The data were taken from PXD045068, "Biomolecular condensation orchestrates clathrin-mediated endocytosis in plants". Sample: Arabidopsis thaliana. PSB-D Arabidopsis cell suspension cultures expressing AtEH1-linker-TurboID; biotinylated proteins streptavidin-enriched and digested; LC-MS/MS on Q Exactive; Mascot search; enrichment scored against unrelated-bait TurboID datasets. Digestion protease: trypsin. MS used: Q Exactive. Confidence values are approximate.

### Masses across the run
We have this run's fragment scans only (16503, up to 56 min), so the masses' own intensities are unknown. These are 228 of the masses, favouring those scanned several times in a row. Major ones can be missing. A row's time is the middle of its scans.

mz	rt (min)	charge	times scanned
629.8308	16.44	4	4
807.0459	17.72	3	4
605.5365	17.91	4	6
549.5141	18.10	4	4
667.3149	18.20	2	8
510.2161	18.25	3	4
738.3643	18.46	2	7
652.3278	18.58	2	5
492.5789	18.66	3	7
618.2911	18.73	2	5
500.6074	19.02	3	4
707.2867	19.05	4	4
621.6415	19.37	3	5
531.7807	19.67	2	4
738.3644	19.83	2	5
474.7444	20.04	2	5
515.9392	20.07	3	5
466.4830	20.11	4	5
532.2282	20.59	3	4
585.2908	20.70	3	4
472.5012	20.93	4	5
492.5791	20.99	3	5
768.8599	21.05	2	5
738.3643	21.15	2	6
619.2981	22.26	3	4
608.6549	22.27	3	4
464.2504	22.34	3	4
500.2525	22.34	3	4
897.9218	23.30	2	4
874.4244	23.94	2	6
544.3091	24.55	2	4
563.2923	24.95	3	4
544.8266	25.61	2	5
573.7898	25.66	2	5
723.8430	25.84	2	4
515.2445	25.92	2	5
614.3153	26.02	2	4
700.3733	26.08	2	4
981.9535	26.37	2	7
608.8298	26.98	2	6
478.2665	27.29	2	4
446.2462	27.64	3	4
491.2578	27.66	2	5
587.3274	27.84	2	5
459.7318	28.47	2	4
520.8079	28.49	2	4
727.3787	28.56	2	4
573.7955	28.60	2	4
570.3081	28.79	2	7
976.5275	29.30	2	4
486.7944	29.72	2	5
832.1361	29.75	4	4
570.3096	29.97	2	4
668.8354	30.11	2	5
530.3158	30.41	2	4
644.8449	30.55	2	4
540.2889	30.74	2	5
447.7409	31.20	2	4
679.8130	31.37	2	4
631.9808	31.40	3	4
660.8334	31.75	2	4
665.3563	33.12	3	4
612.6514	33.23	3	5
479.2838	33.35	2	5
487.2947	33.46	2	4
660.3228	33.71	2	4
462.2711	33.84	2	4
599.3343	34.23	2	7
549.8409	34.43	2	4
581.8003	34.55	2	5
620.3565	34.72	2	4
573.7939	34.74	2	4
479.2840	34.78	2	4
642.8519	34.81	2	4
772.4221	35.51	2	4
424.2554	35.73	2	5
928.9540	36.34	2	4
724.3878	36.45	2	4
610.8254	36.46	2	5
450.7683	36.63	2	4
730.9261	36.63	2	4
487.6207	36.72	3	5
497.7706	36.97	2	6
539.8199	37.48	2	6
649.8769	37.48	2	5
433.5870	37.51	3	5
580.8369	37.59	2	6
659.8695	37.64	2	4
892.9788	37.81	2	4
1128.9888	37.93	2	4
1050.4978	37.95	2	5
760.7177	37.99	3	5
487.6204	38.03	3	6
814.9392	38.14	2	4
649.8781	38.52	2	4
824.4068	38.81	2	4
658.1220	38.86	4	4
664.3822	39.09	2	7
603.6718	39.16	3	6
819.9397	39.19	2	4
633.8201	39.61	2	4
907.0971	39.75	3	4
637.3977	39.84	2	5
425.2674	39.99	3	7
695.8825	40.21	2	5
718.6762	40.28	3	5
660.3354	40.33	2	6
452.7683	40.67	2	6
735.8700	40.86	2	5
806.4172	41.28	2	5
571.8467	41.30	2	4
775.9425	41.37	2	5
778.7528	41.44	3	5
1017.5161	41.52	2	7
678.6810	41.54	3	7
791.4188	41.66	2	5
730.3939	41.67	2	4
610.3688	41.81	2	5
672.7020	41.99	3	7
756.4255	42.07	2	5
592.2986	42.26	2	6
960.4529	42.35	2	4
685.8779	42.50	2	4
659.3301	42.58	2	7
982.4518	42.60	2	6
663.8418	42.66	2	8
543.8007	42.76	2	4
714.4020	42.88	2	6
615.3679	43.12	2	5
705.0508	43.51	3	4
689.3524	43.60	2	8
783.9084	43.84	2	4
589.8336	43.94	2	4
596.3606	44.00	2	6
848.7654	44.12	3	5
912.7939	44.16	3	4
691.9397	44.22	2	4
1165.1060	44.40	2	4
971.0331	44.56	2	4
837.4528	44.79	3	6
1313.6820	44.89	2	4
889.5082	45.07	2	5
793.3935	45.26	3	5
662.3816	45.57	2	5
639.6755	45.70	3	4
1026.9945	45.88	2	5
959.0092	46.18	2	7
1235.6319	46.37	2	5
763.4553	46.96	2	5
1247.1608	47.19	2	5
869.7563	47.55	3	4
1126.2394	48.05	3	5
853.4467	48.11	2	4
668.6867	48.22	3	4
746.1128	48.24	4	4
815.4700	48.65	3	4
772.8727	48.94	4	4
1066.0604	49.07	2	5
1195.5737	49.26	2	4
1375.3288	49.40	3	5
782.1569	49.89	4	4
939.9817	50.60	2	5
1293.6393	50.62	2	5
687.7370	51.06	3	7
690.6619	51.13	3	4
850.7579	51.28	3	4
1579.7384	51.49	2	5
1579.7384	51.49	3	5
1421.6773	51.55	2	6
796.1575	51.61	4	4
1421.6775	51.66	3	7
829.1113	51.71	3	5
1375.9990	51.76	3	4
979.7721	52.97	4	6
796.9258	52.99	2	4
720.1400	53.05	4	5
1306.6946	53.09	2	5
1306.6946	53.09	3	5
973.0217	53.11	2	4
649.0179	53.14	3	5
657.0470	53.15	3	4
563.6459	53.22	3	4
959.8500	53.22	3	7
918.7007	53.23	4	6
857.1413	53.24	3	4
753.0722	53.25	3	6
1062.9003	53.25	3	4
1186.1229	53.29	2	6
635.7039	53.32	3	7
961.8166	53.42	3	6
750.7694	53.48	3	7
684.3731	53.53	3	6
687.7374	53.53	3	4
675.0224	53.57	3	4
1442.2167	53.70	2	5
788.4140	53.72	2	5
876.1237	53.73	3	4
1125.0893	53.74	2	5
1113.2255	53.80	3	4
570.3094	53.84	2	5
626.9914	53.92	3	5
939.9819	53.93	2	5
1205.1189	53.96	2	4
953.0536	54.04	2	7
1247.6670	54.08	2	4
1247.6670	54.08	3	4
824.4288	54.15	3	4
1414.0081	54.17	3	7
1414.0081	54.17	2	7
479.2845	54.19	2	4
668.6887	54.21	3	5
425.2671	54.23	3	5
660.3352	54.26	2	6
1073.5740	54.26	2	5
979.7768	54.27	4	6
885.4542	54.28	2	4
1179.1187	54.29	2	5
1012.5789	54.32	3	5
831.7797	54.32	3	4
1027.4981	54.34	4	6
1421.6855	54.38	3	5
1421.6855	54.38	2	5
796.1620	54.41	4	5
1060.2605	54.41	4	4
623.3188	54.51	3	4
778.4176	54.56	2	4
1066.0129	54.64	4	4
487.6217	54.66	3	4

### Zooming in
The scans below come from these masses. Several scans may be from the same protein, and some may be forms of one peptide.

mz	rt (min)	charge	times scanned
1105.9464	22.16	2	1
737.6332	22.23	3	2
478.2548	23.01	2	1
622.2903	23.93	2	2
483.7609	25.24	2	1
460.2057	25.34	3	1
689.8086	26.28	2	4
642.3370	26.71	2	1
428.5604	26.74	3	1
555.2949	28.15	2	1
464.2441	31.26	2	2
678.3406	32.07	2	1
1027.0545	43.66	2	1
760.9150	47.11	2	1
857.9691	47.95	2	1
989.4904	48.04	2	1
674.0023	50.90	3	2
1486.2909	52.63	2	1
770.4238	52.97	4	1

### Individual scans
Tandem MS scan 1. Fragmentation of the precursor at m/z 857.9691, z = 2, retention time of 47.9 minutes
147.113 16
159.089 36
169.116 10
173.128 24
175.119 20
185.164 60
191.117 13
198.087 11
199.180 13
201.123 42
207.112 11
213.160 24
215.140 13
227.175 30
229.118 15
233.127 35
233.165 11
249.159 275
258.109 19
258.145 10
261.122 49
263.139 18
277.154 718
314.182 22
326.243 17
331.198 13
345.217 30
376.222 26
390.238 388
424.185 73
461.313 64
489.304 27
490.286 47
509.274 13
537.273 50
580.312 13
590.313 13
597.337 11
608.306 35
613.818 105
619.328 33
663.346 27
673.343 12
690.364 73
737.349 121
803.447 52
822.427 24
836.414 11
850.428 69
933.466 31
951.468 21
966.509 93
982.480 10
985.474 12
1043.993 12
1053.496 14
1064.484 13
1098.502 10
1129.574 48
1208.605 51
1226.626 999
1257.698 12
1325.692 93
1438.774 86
Ion assignments:
147.113	y1
490.286	y4
619.328	y5
690.364	y6
803.447	y7
966.509	y8
1129.574	y9
1226.626	y10
613.818	y10(2+)
1325.692	y11
663.346	y11(2+)
1438.774	y12
277.154	b2
390.238	b3
489.304	b4
258.145	y2-18
673.343	y6-17
1208.605	y10-18
249.159	a2
461.313	a4
185.164	int. LV-28
199.180	int. LL-28
213.160	int. LV
215.140	int. LT
227.175	int. LL
233.127	int. PY-28
261.122	int. PY
326.243	int. LLV
424.185	int. PYY
537.273	int. PYYL
608.306	int. PYYLA
737.349	int. PYYLAE
Sequence: YLLVPYYLAELTEK (99%)

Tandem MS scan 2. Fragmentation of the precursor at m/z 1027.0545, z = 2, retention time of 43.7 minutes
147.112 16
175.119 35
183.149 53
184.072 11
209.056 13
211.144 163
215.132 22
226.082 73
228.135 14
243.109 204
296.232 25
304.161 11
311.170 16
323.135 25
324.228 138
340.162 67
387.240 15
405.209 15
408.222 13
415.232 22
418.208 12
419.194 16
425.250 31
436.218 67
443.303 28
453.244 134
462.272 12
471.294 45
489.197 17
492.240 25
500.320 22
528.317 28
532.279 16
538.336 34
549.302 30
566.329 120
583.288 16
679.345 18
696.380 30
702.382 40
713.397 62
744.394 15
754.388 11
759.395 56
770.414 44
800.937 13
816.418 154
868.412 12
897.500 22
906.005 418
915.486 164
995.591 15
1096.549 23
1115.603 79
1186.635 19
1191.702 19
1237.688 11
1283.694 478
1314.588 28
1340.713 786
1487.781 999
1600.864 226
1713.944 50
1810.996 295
Ion assignments:
175.119	y1
304.161	y2
405.209	y3
492.240	y4
702.382	y6
759.395	y7
816.418	y8
915.486	y9
1115.603	y11
1186.635	y12
1283.694	y13
1340.713	y14
1487.781	y15
744.394	y15(2+)
1600.864	y16
800.937	y16(2+)
1713.944	y17
1810.996	y18
906.005	y18(2+)
243.109	b2
340.162	b3
453.244	b4
566.329	b5
713.397	b6
770.414	b7
1237.688	b12
897.500	y18-17(2+)
226.082	b2-17
323.135	b3-17
436.218	b4-17
549.302	b5-17
425.250	a4
538.336	a5
183.149	int. PL-28
211.144	int. PL
311.170	int. VGGP
324.228	int. PLI
415.232	int. IFGP
471.294	int. PLIF
528.317	int. PLIFG
Sequence: NQPLIFGPASIVGGPLSTER (99%)

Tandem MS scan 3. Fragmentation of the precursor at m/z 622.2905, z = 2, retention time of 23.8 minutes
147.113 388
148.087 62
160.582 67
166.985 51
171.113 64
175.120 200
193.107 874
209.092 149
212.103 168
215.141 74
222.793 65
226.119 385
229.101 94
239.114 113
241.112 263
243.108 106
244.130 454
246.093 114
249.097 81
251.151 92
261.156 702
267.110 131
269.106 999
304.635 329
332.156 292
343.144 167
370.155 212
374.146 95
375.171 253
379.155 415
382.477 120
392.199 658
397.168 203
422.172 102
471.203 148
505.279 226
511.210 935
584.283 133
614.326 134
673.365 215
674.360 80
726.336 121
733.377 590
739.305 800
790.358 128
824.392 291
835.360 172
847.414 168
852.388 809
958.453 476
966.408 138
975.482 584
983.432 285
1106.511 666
Ion assignments:
147.113	y1
261.156	y2
392.199	y3
505.279	y4
733.377	y6
847.414	y7
975.482	y8
1106.511	y9
269.106	b2
397.168	b3
511.210	b4
304.635	b5(2+)
739.305	b6
370.155	b6(2+)
852.388	b7
983.432	b8
244.130	y2-17
375.171	y3-17
958.453	y8-17
379.155	b3-18
835.360	b7-17
966.408	b8-17
241.112	a2
824.392	a7
212.103	int. NP
229.101	int. PM
243.108	int. QN
246.093	int. MN
343.144	int. NPM
471.203	int. MQNP
Sequence: HMQNPMIMNK (99%)

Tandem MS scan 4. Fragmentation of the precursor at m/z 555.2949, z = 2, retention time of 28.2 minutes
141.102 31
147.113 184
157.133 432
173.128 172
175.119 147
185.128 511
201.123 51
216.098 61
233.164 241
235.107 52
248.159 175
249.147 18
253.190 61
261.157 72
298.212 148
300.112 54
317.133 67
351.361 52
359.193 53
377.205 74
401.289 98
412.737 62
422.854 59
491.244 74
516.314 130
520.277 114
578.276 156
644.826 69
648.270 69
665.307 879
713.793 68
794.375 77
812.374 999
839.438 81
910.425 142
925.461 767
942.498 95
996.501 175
Ion assignments:
147.113	y1
248.159	y2
377.205	y3
491.244	y4
578.276	y5
665.307	y6
812.374	y7
925.461	y8
996.501	y9
185.128	b2
298.212	b3
359.193	y3-18
794.375	y7-18
157.133	a2
233.164	int. LF-28
235.107	int. FS
261.157	int. LF
Sequence: LALFSSNETK (99%)

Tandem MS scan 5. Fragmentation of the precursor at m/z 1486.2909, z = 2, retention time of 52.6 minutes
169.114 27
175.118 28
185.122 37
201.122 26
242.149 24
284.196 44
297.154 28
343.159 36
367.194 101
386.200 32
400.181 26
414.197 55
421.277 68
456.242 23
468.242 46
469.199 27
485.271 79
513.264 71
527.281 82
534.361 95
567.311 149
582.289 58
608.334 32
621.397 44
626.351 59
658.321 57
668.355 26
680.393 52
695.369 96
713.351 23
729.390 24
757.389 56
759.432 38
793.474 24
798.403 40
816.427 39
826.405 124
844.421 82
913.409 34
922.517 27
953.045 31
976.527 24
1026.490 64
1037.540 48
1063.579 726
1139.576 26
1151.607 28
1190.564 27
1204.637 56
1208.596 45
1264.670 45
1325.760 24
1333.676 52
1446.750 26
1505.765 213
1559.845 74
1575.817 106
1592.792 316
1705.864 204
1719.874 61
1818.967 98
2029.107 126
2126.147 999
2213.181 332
Ion assignments:
367.194	y3
567.311	y5
680.393	y6
793.474	y7
922.517	y8
1037.540	y9
1505.765	y13
1592.792	y14
1705.864	y15
1818.967	y16
2029.107	y18
2126.147	y19
1063.579	y19(2+)
2213.181	y20
343.159	b4
400.181	b5
513.264	b6
626.351	b7
757.389	b8
844.421	b9
1151.607	b12
608.334	b7-18
826.405	b9-18
485.271	a6
729.390	a8
816.427	a9
201.122	int. IS
284.196	int. GIL
421.277	int. PPLI
534.361	int. PPLII
621.397	int. PPLIIS
Sequence: VAGDGILMSPPLIISPEEIDELISIYGK selected as M+2 (99%)

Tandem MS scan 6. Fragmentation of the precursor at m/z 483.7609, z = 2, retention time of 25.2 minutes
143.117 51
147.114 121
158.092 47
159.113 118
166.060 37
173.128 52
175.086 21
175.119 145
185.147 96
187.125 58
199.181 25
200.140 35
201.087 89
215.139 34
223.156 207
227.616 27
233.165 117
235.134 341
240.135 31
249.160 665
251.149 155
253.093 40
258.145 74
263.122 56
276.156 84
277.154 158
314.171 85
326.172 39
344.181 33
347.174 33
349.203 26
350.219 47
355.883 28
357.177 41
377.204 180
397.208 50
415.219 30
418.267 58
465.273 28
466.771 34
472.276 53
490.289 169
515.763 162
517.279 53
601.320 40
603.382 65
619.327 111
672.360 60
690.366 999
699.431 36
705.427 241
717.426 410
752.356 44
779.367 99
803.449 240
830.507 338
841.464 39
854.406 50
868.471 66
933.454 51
Against scan 1, the neutral mass is about 748.42 Da lighter. The peaks in common include scan 1's b2, y1, y4, y5, y6 and y7.
Ion assignments:
147.114	y1
276.156	y2
377.204	y3
490.289	y4
619.327	y5
690.366	y6
803.449	y7
277.154	b2
258.145	y2-18
472.276	y4-18
601.320	y5-18
672.360	y6-18
249.160	a2
201.087	int. AE
215.139	int. LT
314.171	int. LAE
326.172	int. ELT-18
344.181	int. ELT
415.219	int. AELT
Sequence: YLAELTEK (99%)

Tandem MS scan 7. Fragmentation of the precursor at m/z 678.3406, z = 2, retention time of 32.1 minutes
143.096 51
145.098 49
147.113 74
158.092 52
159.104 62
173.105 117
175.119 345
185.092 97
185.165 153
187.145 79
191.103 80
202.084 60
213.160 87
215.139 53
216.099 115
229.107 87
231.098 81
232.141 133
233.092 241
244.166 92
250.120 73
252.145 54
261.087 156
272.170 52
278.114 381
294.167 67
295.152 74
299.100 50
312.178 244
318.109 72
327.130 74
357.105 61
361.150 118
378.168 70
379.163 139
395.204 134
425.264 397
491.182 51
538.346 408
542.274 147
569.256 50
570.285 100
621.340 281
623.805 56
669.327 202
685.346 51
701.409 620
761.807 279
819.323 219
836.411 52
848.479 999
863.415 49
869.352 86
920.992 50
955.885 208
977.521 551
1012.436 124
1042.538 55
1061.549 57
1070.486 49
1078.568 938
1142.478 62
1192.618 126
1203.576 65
Ion assignments:
175.119	y1
312.178	y2
425.264	y3
538.346	y4
701.409	y5
848.479	y6
977.521	y7
1078.568	y8
1192.618	y9
278.114	b2
379.163	b3
158.092	y1-17
294.167	y2-18
295.152	y2-17
1061.549	y8-17
261.087	b2-17
361.150	b3-18
491.182	b4-17
250.120	a2
216.099	int. NT
231.098	int. TE
378.168	int. TEF
Sequence: YNTEFYILHR (99%)

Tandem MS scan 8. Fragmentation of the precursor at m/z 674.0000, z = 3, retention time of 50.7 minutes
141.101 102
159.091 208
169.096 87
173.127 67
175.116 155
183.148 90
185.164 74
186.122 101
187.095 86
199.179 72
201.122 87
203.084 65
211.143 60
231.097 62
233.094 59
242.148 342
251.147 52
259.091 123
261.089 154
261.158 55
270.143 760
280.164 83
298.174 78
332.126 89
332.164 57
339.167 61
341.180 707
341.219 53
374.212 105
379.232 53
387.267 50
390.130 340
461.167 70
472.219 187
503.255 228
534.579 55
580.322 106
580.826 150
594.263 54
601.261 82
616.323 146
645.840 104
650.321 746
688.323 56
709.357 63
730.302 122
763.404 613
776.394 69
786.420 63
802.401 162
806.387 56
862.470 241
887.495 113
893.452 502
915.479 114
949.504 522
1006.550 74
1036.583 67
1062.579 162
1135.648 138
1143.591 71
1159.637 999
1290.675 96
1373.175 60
Ion assignments:
175.116	y1
374.212	y3
503.255	y4
650.321	y5
763.404	y6
862.470	y7
949.504	y8
1062.579	y9
1159.637	y10
580.322	y10(2+)
1290.675	y11
645.840	y11(2+)
270.143	b3
341.180	b4
472.219	b5
601.261	b6
730.302	b7
242.148	a3
173.127	int. LS-28
183.148	int. PL-28
201.122	int. LS
203.084	int. AM
211.143	int. PL
231.097	int. EE-28
233.094	int. ME-28
259.091	int. EE
261.089	int. ME
261.158	int. LF
280.164	int. PLS-18
298.174	int. PLS
332.126	int. AME
390.130	int. MEE
461.167	int. AMEE
580.826	y10(2+)+i
Sequence: (ac)-GGLAMEEMPLSVLFEQAR (99%)

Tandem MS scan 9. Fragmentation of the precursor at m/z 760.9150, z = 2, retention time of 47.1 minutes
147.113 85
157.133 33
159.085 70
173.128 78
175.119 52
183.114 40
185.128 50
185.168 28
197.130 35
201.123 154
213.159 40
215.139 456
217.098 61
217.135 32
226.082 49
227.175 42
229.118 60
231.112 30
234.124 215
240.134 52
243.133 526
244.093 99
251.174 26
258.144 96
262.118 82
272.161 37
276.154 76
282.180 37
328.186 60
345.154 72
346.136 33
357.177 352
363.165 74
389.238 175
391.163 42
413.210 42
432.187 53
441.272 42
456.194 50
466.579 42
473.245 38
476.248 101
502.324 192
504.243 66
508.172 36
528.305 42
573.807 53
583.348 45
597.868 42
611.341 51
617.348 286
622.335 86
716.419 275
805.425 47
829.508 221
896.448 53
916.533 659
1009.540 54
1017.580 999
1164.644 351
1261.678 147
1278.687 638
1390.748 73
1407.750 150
Ion assignments:
147.113	y1
276.154	y2
389.238	y3
502.324	y4
617.348	y5
716.419	y6
829.508	y7
916.533	y8
1017.580	y9
1164.644	y10
1278.687	y11
1407.750	y12
243.133	b2
357.177	b3
504.243	b4
258.144	y2-18
1261.678	y11-17
215.139	a2
476.248	a4
173.128	int. SL-28
183.114	int. SL-18
201.123	int. SL
213.159	int. LV
226.082	int. EN-18
227.175	int. LL
229.118	int. DL
234.124	int. NF-28
244.093	int. EN
262.118	int. NF
328.186	int. LVD
345.154	int. NFT-18
363.165	int. NFT
391.163	int. ENF
441.272	int. LVDL
Sequence: IENFTSLVDLLEK (99%)

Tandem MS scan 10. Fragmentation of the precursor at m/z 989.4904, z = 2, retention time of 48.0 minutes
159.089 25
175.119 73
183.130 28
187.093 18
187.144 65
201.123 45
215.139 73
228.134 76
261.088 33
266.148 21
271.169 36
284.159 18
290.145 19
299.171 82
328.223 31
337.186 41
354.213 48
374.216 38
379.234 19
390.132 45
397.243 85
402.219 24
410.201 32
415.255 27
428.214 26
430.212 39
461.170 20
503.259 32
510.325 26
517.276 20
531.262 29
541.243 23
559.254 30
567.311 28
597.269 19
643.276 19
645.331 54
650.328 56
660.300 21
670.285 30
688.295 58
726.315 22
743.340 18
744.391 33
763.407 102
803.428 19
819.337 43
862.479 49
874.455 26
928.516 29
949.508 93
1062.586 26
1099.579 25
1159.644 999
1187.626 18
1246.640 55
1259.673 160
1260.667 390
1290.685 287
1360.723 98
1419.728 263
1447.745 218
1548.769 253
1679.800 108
Relative to scan 8, the neutral mass is about 42.01 Da lighter. Recurring here: that scan's y4, y5, y6, y7, y8, y9, y10 and y11. Moved by the same mass: scan 8's b3 to 228.134, b4 to 299.171, b5 to 430.212, b6 to 559.254, b7 to 688.295.
Ion assignments:
175.119	y1
374.216	y3
503.259	y4
650.328	y5
763.407	y6
862.479	y7
949.508	y8
1062.586	y9
1159.644	y10
1290.685	y11
1419.728	y12
1548.769	y13
1679.800	y14
228.134	b3
299.171	b4
430.212	b5
559.254	b6
688.295	b7
819.337	b8
541.243	b6-18
670.285	b7-18
402.219	a5
531.262	a6
660.300	a7
201.123	int. LS
261.088	int. ME
390.132	int. MEE
397.243	int. PLSV
461.170	int. AMEE
510.325	int. PLSVL
Sequence: GGLAMEEMPLSVLFEQAR (99%)
Looks chimeric with: TILSISTPYAALVGALNDR/2 at m/z 988.04, with b2 215.139, y2 290.145, b3 328.223, b4 415.255, y6 645.331, y9 928.516, y12 1259.673, y13 1360.723, y14 1447.745

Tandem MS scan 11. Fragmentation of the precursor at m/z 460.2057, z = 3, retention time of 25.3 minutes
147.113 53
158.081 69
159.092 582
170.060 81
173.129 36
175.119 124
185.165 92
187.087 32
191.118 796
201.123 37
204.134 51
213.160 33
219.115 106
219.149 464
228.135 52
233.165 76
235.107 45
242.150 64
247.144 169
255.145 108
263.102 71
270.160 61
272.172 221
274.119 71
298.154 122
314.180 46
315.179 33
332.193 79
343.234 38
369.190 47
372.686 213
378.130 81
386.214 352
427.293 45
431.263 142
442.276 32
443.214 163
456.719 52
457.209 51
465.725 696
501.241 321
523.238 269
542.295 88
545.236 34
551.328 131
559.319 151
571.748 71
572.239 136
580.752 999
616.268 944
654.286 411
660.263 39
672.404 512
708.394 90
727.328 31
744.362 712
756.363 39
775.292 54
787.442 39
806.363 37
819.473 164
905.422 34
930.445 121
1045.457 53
Ion assignments:
175.119	y1
272.172	y2
386.214	y3
501.241	y4
616.268	y5
744.362	y6
372.686	y6(2+)
930.445	y7
465.725	y7(2+)
523.238	y8(2+)
580.752	y9(2+)
654.286	y10(2+)
219.115	b2
255.145	y2-17
369.190	y3-17
456.719	y7-18(2+)
457.209	y7-17(2+)
571.748	y9-18(2+)
572.239	y9-17(2+)
191.118	a2
235.107	int. FD-28
263.102	int. FD
315.179	int. WK
378.130	int. FDD
545.236	int. DDWK
159.092	W immonium
Sequence: AFDDWKDDNPR (99%)

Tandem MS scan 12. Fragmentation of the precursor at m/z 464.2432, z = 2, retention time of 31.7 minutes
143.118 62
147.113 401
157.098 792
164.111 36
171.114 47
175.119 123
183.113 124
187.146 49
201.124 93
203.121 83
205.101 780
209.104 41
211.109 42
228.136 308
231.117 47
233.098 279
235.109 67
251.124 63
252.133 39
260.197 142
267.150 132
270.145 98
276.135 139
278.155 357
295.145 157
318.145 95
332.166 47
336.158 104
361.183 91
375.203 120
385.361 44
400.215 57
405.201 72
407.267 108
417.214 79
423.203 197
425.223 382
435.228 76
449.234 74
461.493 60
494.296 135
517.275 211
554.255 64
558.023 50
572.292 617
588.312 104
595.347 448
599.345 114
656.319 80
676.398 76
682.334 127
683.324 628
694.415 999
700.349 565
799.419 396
Ion assignments:
147.113	y1
278.155	y2
425.223	y3
572.292	y4
700.349	y5
799.419	y6
400.215	y6(2+)
228.136	b3
683.324	y5-17
375.203	int. VQF
423.203	int. QFF
Sequence: GAVQFFMK (99%)

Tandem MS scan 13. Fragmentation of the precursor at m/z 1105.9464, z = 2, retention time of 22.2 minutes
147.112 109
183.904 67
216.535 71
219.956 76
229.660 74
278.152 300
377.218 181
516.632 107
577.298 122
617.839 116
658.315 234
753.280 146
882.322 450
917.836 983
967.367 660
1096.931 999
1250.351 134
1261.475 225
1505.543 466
Ion assignments:
147.112	y1
278.152	y2
377.218	y3
577.298	y5
658.315	b5
1261.475	b10
1505.543	b12
753.280	b12(2+)
882.322	b14(2+)
917.836	b15(2+)
967.367	b16(2+)
1096.931	parent-18(2+)
Sequence: RKEEDEEDDDEDEEAVMK (90%)

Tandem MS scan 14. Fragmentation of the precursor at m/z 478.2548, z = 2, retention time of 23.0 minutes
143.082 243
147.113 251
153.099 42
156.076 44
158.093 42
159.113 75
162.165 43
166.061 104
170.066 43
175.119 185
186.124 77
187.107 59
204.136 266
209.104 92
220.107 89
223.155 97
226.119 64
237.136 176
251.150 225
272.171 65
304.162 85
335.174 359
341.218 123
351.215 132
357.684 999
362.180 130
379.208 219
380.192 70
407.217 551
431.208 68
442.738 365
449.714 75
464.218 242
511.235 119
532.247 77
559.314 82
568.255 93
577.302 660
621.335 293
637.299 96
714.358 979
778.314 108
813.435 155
Ion assignments:
147.113	y1
204.136	y2
335.174	y3
464.218	y4
577.302	y5
714.358	y6
357.684	y6(2+)
813.435	y7
407.217	y7(2+)
442.738	y8(2+)
143.082	b2
379.208	b4
621.335	b6
186.124	y2-18
187.107	y2-17
351.215	a4
223.155	int. HL-28
237.136	int. VH
251.150	int. HL
362.180	int. HLE-18
380.192	int. HLE
511.235	int. HLEM
Sequence: AAVHLEMGK (99%)

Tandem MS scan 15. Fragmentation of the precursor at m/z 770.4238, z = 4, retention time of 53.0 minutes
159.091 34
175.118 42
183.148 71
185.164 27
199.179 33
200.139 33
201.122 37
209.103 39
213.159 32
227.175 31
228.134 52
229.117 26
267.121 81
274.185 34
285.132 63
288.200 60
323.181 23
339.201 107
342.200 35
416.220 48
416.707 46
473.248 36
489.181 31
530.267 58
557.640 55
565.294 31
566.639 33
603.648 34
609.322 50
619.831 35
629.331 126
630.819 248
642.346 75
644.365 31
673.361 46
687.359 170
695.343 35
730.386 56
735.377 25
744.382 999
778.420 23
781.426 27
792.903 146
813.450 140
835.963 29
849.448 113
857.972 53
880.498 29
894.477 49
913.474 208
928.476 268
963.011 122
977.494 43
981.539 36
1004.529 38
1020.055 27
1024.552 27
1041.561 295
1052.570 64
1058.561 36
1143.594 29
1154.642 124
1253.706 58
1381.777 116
Ion assignments:
175.118	y1
416.220	y4
530.267	y5
629.331	y6
813.450	y8
928.476	y9
1041.561	y10
1154.642	y11
1253.706	y12
1381.777	y13
209.103	b2
695.343	b6
416.707	b7(2+)
473.248	b8(2+)
1058.561	b9
630.819	b11(2+)
687.359	b12(2+)
744.382	b13(2+)
792.903	b14(2+)
849.448	b15(2+)
566.639	b15(3+)
913.474	b16(2+)
609.322	b16(3+)
963.011	b17(2+)
642.346	b17(3+)
735.377	b13-18(2+)
185.164	int. VI-28
199.179	int. II-28
200.139	int. LN-28
201.122	int. LS
213.159	int. VI
227.175	int. II
228.134	int. LN
229.117	int. DL
339.201	int. PIQ
342.200	int. IID
Sequence: HAMEIIHLLSDLNPIQVIIDAIVNSGPR (99%)

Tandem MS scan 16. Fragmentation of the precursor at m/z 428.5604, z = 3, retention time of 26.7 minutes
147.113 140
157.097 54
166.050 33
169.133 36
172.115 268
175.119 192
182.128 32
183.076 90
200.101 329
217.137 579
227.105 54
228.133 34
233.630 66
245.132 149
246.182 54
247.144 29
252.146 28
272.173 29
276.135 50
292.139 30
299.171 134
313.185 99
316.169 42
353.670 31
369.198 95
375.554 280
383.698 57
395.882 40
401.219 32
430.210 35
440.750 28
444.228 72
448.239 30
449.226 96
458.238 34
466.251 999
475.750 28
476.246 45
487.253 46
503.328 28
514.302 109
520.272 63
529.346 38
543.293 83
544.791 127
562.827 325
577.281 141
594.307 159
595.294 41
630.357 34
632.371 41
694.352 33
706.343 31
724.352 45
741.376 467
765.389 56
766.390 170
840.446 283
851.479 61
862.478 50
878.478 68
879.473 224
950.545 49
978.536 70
Ion assignments:
175.119	y1
369.198	y3
466.251	y4
233.630	y4(2+)
594.307	y5
741.376	y6
840.446	y7
520.272	y9(2+)
245.132	b2
316.169	b3
444.228	b4
543.293	b5
448.239	y4-18
449.226	y4-17
577.281	y5-17
724.352	y6-17
476.246	y8-17(2+)
217.137	a2
200.101	int. AQ
228.133	int. QV
247.144	int. VF
276.135	int. FQ
292.139	int. PGH
299.171	int. AQV
313.185	int. IAQ
430.210	int. FQPG
Sequence: MIAQVFQPGHR (99%)

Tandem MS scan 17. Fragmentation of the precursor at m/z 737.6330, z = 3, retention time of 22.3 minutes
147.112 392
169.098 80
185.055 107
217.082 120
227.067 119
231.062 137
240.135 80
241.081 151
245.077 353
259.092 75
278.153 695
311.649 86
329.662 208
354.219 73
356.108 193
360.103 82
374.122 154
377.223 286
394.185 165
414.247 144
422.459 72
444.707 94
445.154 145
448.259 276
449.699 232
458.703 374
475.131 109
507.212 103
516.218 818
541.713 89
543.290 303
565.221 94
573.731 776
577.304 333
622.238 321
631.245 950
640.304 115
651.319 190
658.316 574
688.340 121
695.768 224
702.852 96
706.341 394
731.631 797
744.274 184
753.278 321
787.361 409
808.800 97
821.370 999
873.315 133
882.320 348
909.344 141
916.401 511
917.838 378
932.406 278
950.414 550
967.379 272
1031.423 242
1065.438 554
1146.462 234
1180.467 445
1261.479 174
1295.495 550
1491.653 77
The same neutral mass as scan 13, at another charge and at about the same time. Recurring here: that scan's b12(2+), b14(2+), b15(2+), b16(2+), y1, y2, y3 and y5.
Ion assignments:
147.112	y1
278.153	y2
377.223	y3
448.259	y4
577.304	y5
706.341	y6
821.370	y7
950.414	y8
1065.438	y9
1180.467	y10
1295.495	y11
414.247	b3
543.290	b4
658.316	b5
329.662	b5(2+)
787.361	b6
394.185	b6(2+)
916.401	b7
458.703	b7(2+)
1031.423	b8
516.218	b8(2+)
1146.462	b9
573.731	b9(2+)
1261.479	b10
631.245	b10(2+)
695.768	b11(2+)
753.278	b12(2+)
882.320	b14(2+)
917.838	b15(2+)
967.379	b16(2+)
688.340	y6-18
932.406	y8-18
640.304	b5-18
449.699	b7-18(2+)
507.212	b8-18(2+)
565.221	b9-17(2+)
622.238	b10-18(2+)
744.274	b12-18(2+)
808.800	b13-18(2+)
873.315	b14-18(2+)
731.631	parent-18(3+)
217.082	int. ED-28
227.067	int. ED-18
231.062	int. DD
241.081	int. EE-18
245.077	int. ED
259.092	int. EE
356.108	int. EED-18
360.103	int. EDD
374.122	int. EED
445.154	int. DEEA
475.131	int. EDDD
Sequence: RKEEDEEDDDEDEEAVMK (99%)

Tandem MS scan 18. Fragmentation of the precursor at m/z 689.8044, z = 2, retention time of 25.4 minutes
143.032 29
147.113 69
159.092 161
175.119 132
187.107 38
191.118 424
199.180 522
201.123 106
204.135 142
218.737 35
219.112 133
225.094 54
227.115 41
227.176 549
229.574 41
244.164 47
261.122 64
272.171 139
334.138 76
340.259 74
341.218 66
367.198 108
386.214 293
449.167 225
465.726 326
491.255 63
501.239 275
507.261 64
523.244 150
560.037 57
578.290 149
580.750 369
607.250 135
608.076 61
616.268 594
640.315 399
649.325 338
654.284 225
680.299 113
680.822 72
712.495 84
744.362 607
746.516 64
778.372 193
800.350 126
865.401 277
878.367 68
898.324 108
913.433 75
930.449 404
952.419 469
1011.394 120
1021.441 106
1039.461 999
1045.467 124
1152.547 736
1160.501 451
Same neutral mass as scan 11, in a different charge state and at about the same time. Recurring here: scan 11's y4, y5, y6, y7, y7(2+), y8(2+), y9(2+) and y10(2+).
Ion assignments:
175.119	y1
272.171	y2
386.214	y3
501.239	y4
616.268	y5
744.362	y6
930.449	y7
465.726	y7(2+)
1045.467	y8
523.244	y8(2+)
1160.501	y9
580.750	y9(2+)
654.284	y10(2+)
219.112	b2
334.138	b3
449.167	b4
878.367	b7
191.118	a2
159.092	W immonium
Sequence: AFDDWKDDNPR (99%)

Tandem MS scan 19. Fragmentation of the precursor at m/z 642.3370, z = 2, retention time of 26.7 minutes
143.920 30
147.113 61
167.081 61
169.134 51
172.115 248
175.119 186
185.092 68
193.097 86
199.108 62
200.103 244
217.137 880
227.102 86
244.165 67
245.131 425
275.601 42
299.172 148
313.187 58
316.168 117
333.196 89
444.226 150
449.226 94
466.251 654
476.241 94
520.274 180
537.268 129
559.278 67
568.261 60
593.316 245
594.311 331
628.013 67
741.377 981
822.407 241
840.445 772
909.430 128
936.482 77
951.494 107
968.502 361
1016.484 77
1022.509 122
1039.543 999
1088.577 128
The same neutral mass as scan 16, at another charge and at about the same time. The peaks in common include scan 16's b3, b4, y1, y4, y5, y6, y7 and y9(2+).
Ion assignments:
175.119	y1
466.251	y4
594.311	y5
741.377	y6
840.445	y7
968.502	y8
1039.543	y9
520.274	y9(2+)
245.131	b2
316.168	b3
444.226	b4
449.226	y4-17
476.241	y8-17(2+)
1022.509	y9-17
217.137	a2
200.103	int. AQ
299.172	int. AQV
313.187	int. IAQ
Sequence: MIAQVFQPGHR (99%)

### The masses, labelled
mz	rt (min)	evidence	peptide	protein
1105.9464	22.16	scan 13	RKEEDEEDDDEDEEAVMK	TAP46
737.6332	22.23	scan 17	RKEEDEEDDDEDEEAVMK	TAP46
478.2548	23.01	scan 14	AAVHLEMGK	HOP2
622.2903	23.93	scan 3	HMQNPMIMNK	HOP2
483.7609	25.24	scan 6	YLAELTEK	TAP46
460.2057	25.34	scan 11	AFDDWKDDNPR	TAP46
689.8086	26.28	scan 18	AFDDWKDDNPR	TAP46
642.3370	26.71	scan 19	MIAQVFQPGHR	a variant or close relative of TAP46
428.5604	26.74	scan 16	MIAQVFQPGHR	a variant or close relative of TAP46
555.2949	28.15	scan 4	LALFSSNETK	TAP46
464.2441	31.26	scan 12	GAVQFFMK	HOP2
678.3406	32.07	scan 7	YNTEFYILHR	IBI1
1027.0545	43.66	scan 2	NQPLIFGPASIVGGPLSTER	TAP46
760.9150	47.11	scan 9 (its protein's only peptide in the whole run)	IENFTSLVDLLEK	hypothetical protein (A0A7G2EBP1) (rests on one peptide)
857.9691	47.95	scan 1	YLLVPYYLAELTEK	TAP46
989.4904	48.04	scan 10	GGLAMEEMPLSVLFEQAR	TAP46
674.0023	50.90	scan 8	(ac)-GGLAMEEMPLSVLFEQAR	TAP46
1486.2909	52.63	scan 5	VAGDGILMSPPLIISPEEIDELISIYGK selected as M+2	POP2
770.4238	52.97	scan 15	HAMEIIHLLSDLNPIQVIIDAIVNSGPR	RPS5B (or a close relative)

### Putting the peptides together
- Scans 1, 2, 4, 6, 8, 10, 11, 13, 16, 17, 18 and 19: 8 peptides of PP2A regulatory subunit TAP46 (TAP46, Q8LDQ4) or of its close relatives.
- Scans 3, 12 and 14: 3 peptides of Hsp70-Hsp90 organizing protein 2 (HOP2, Q5XEP2). These scans cover residues 284-292, 457-464 and 549-558 of its 571 residues.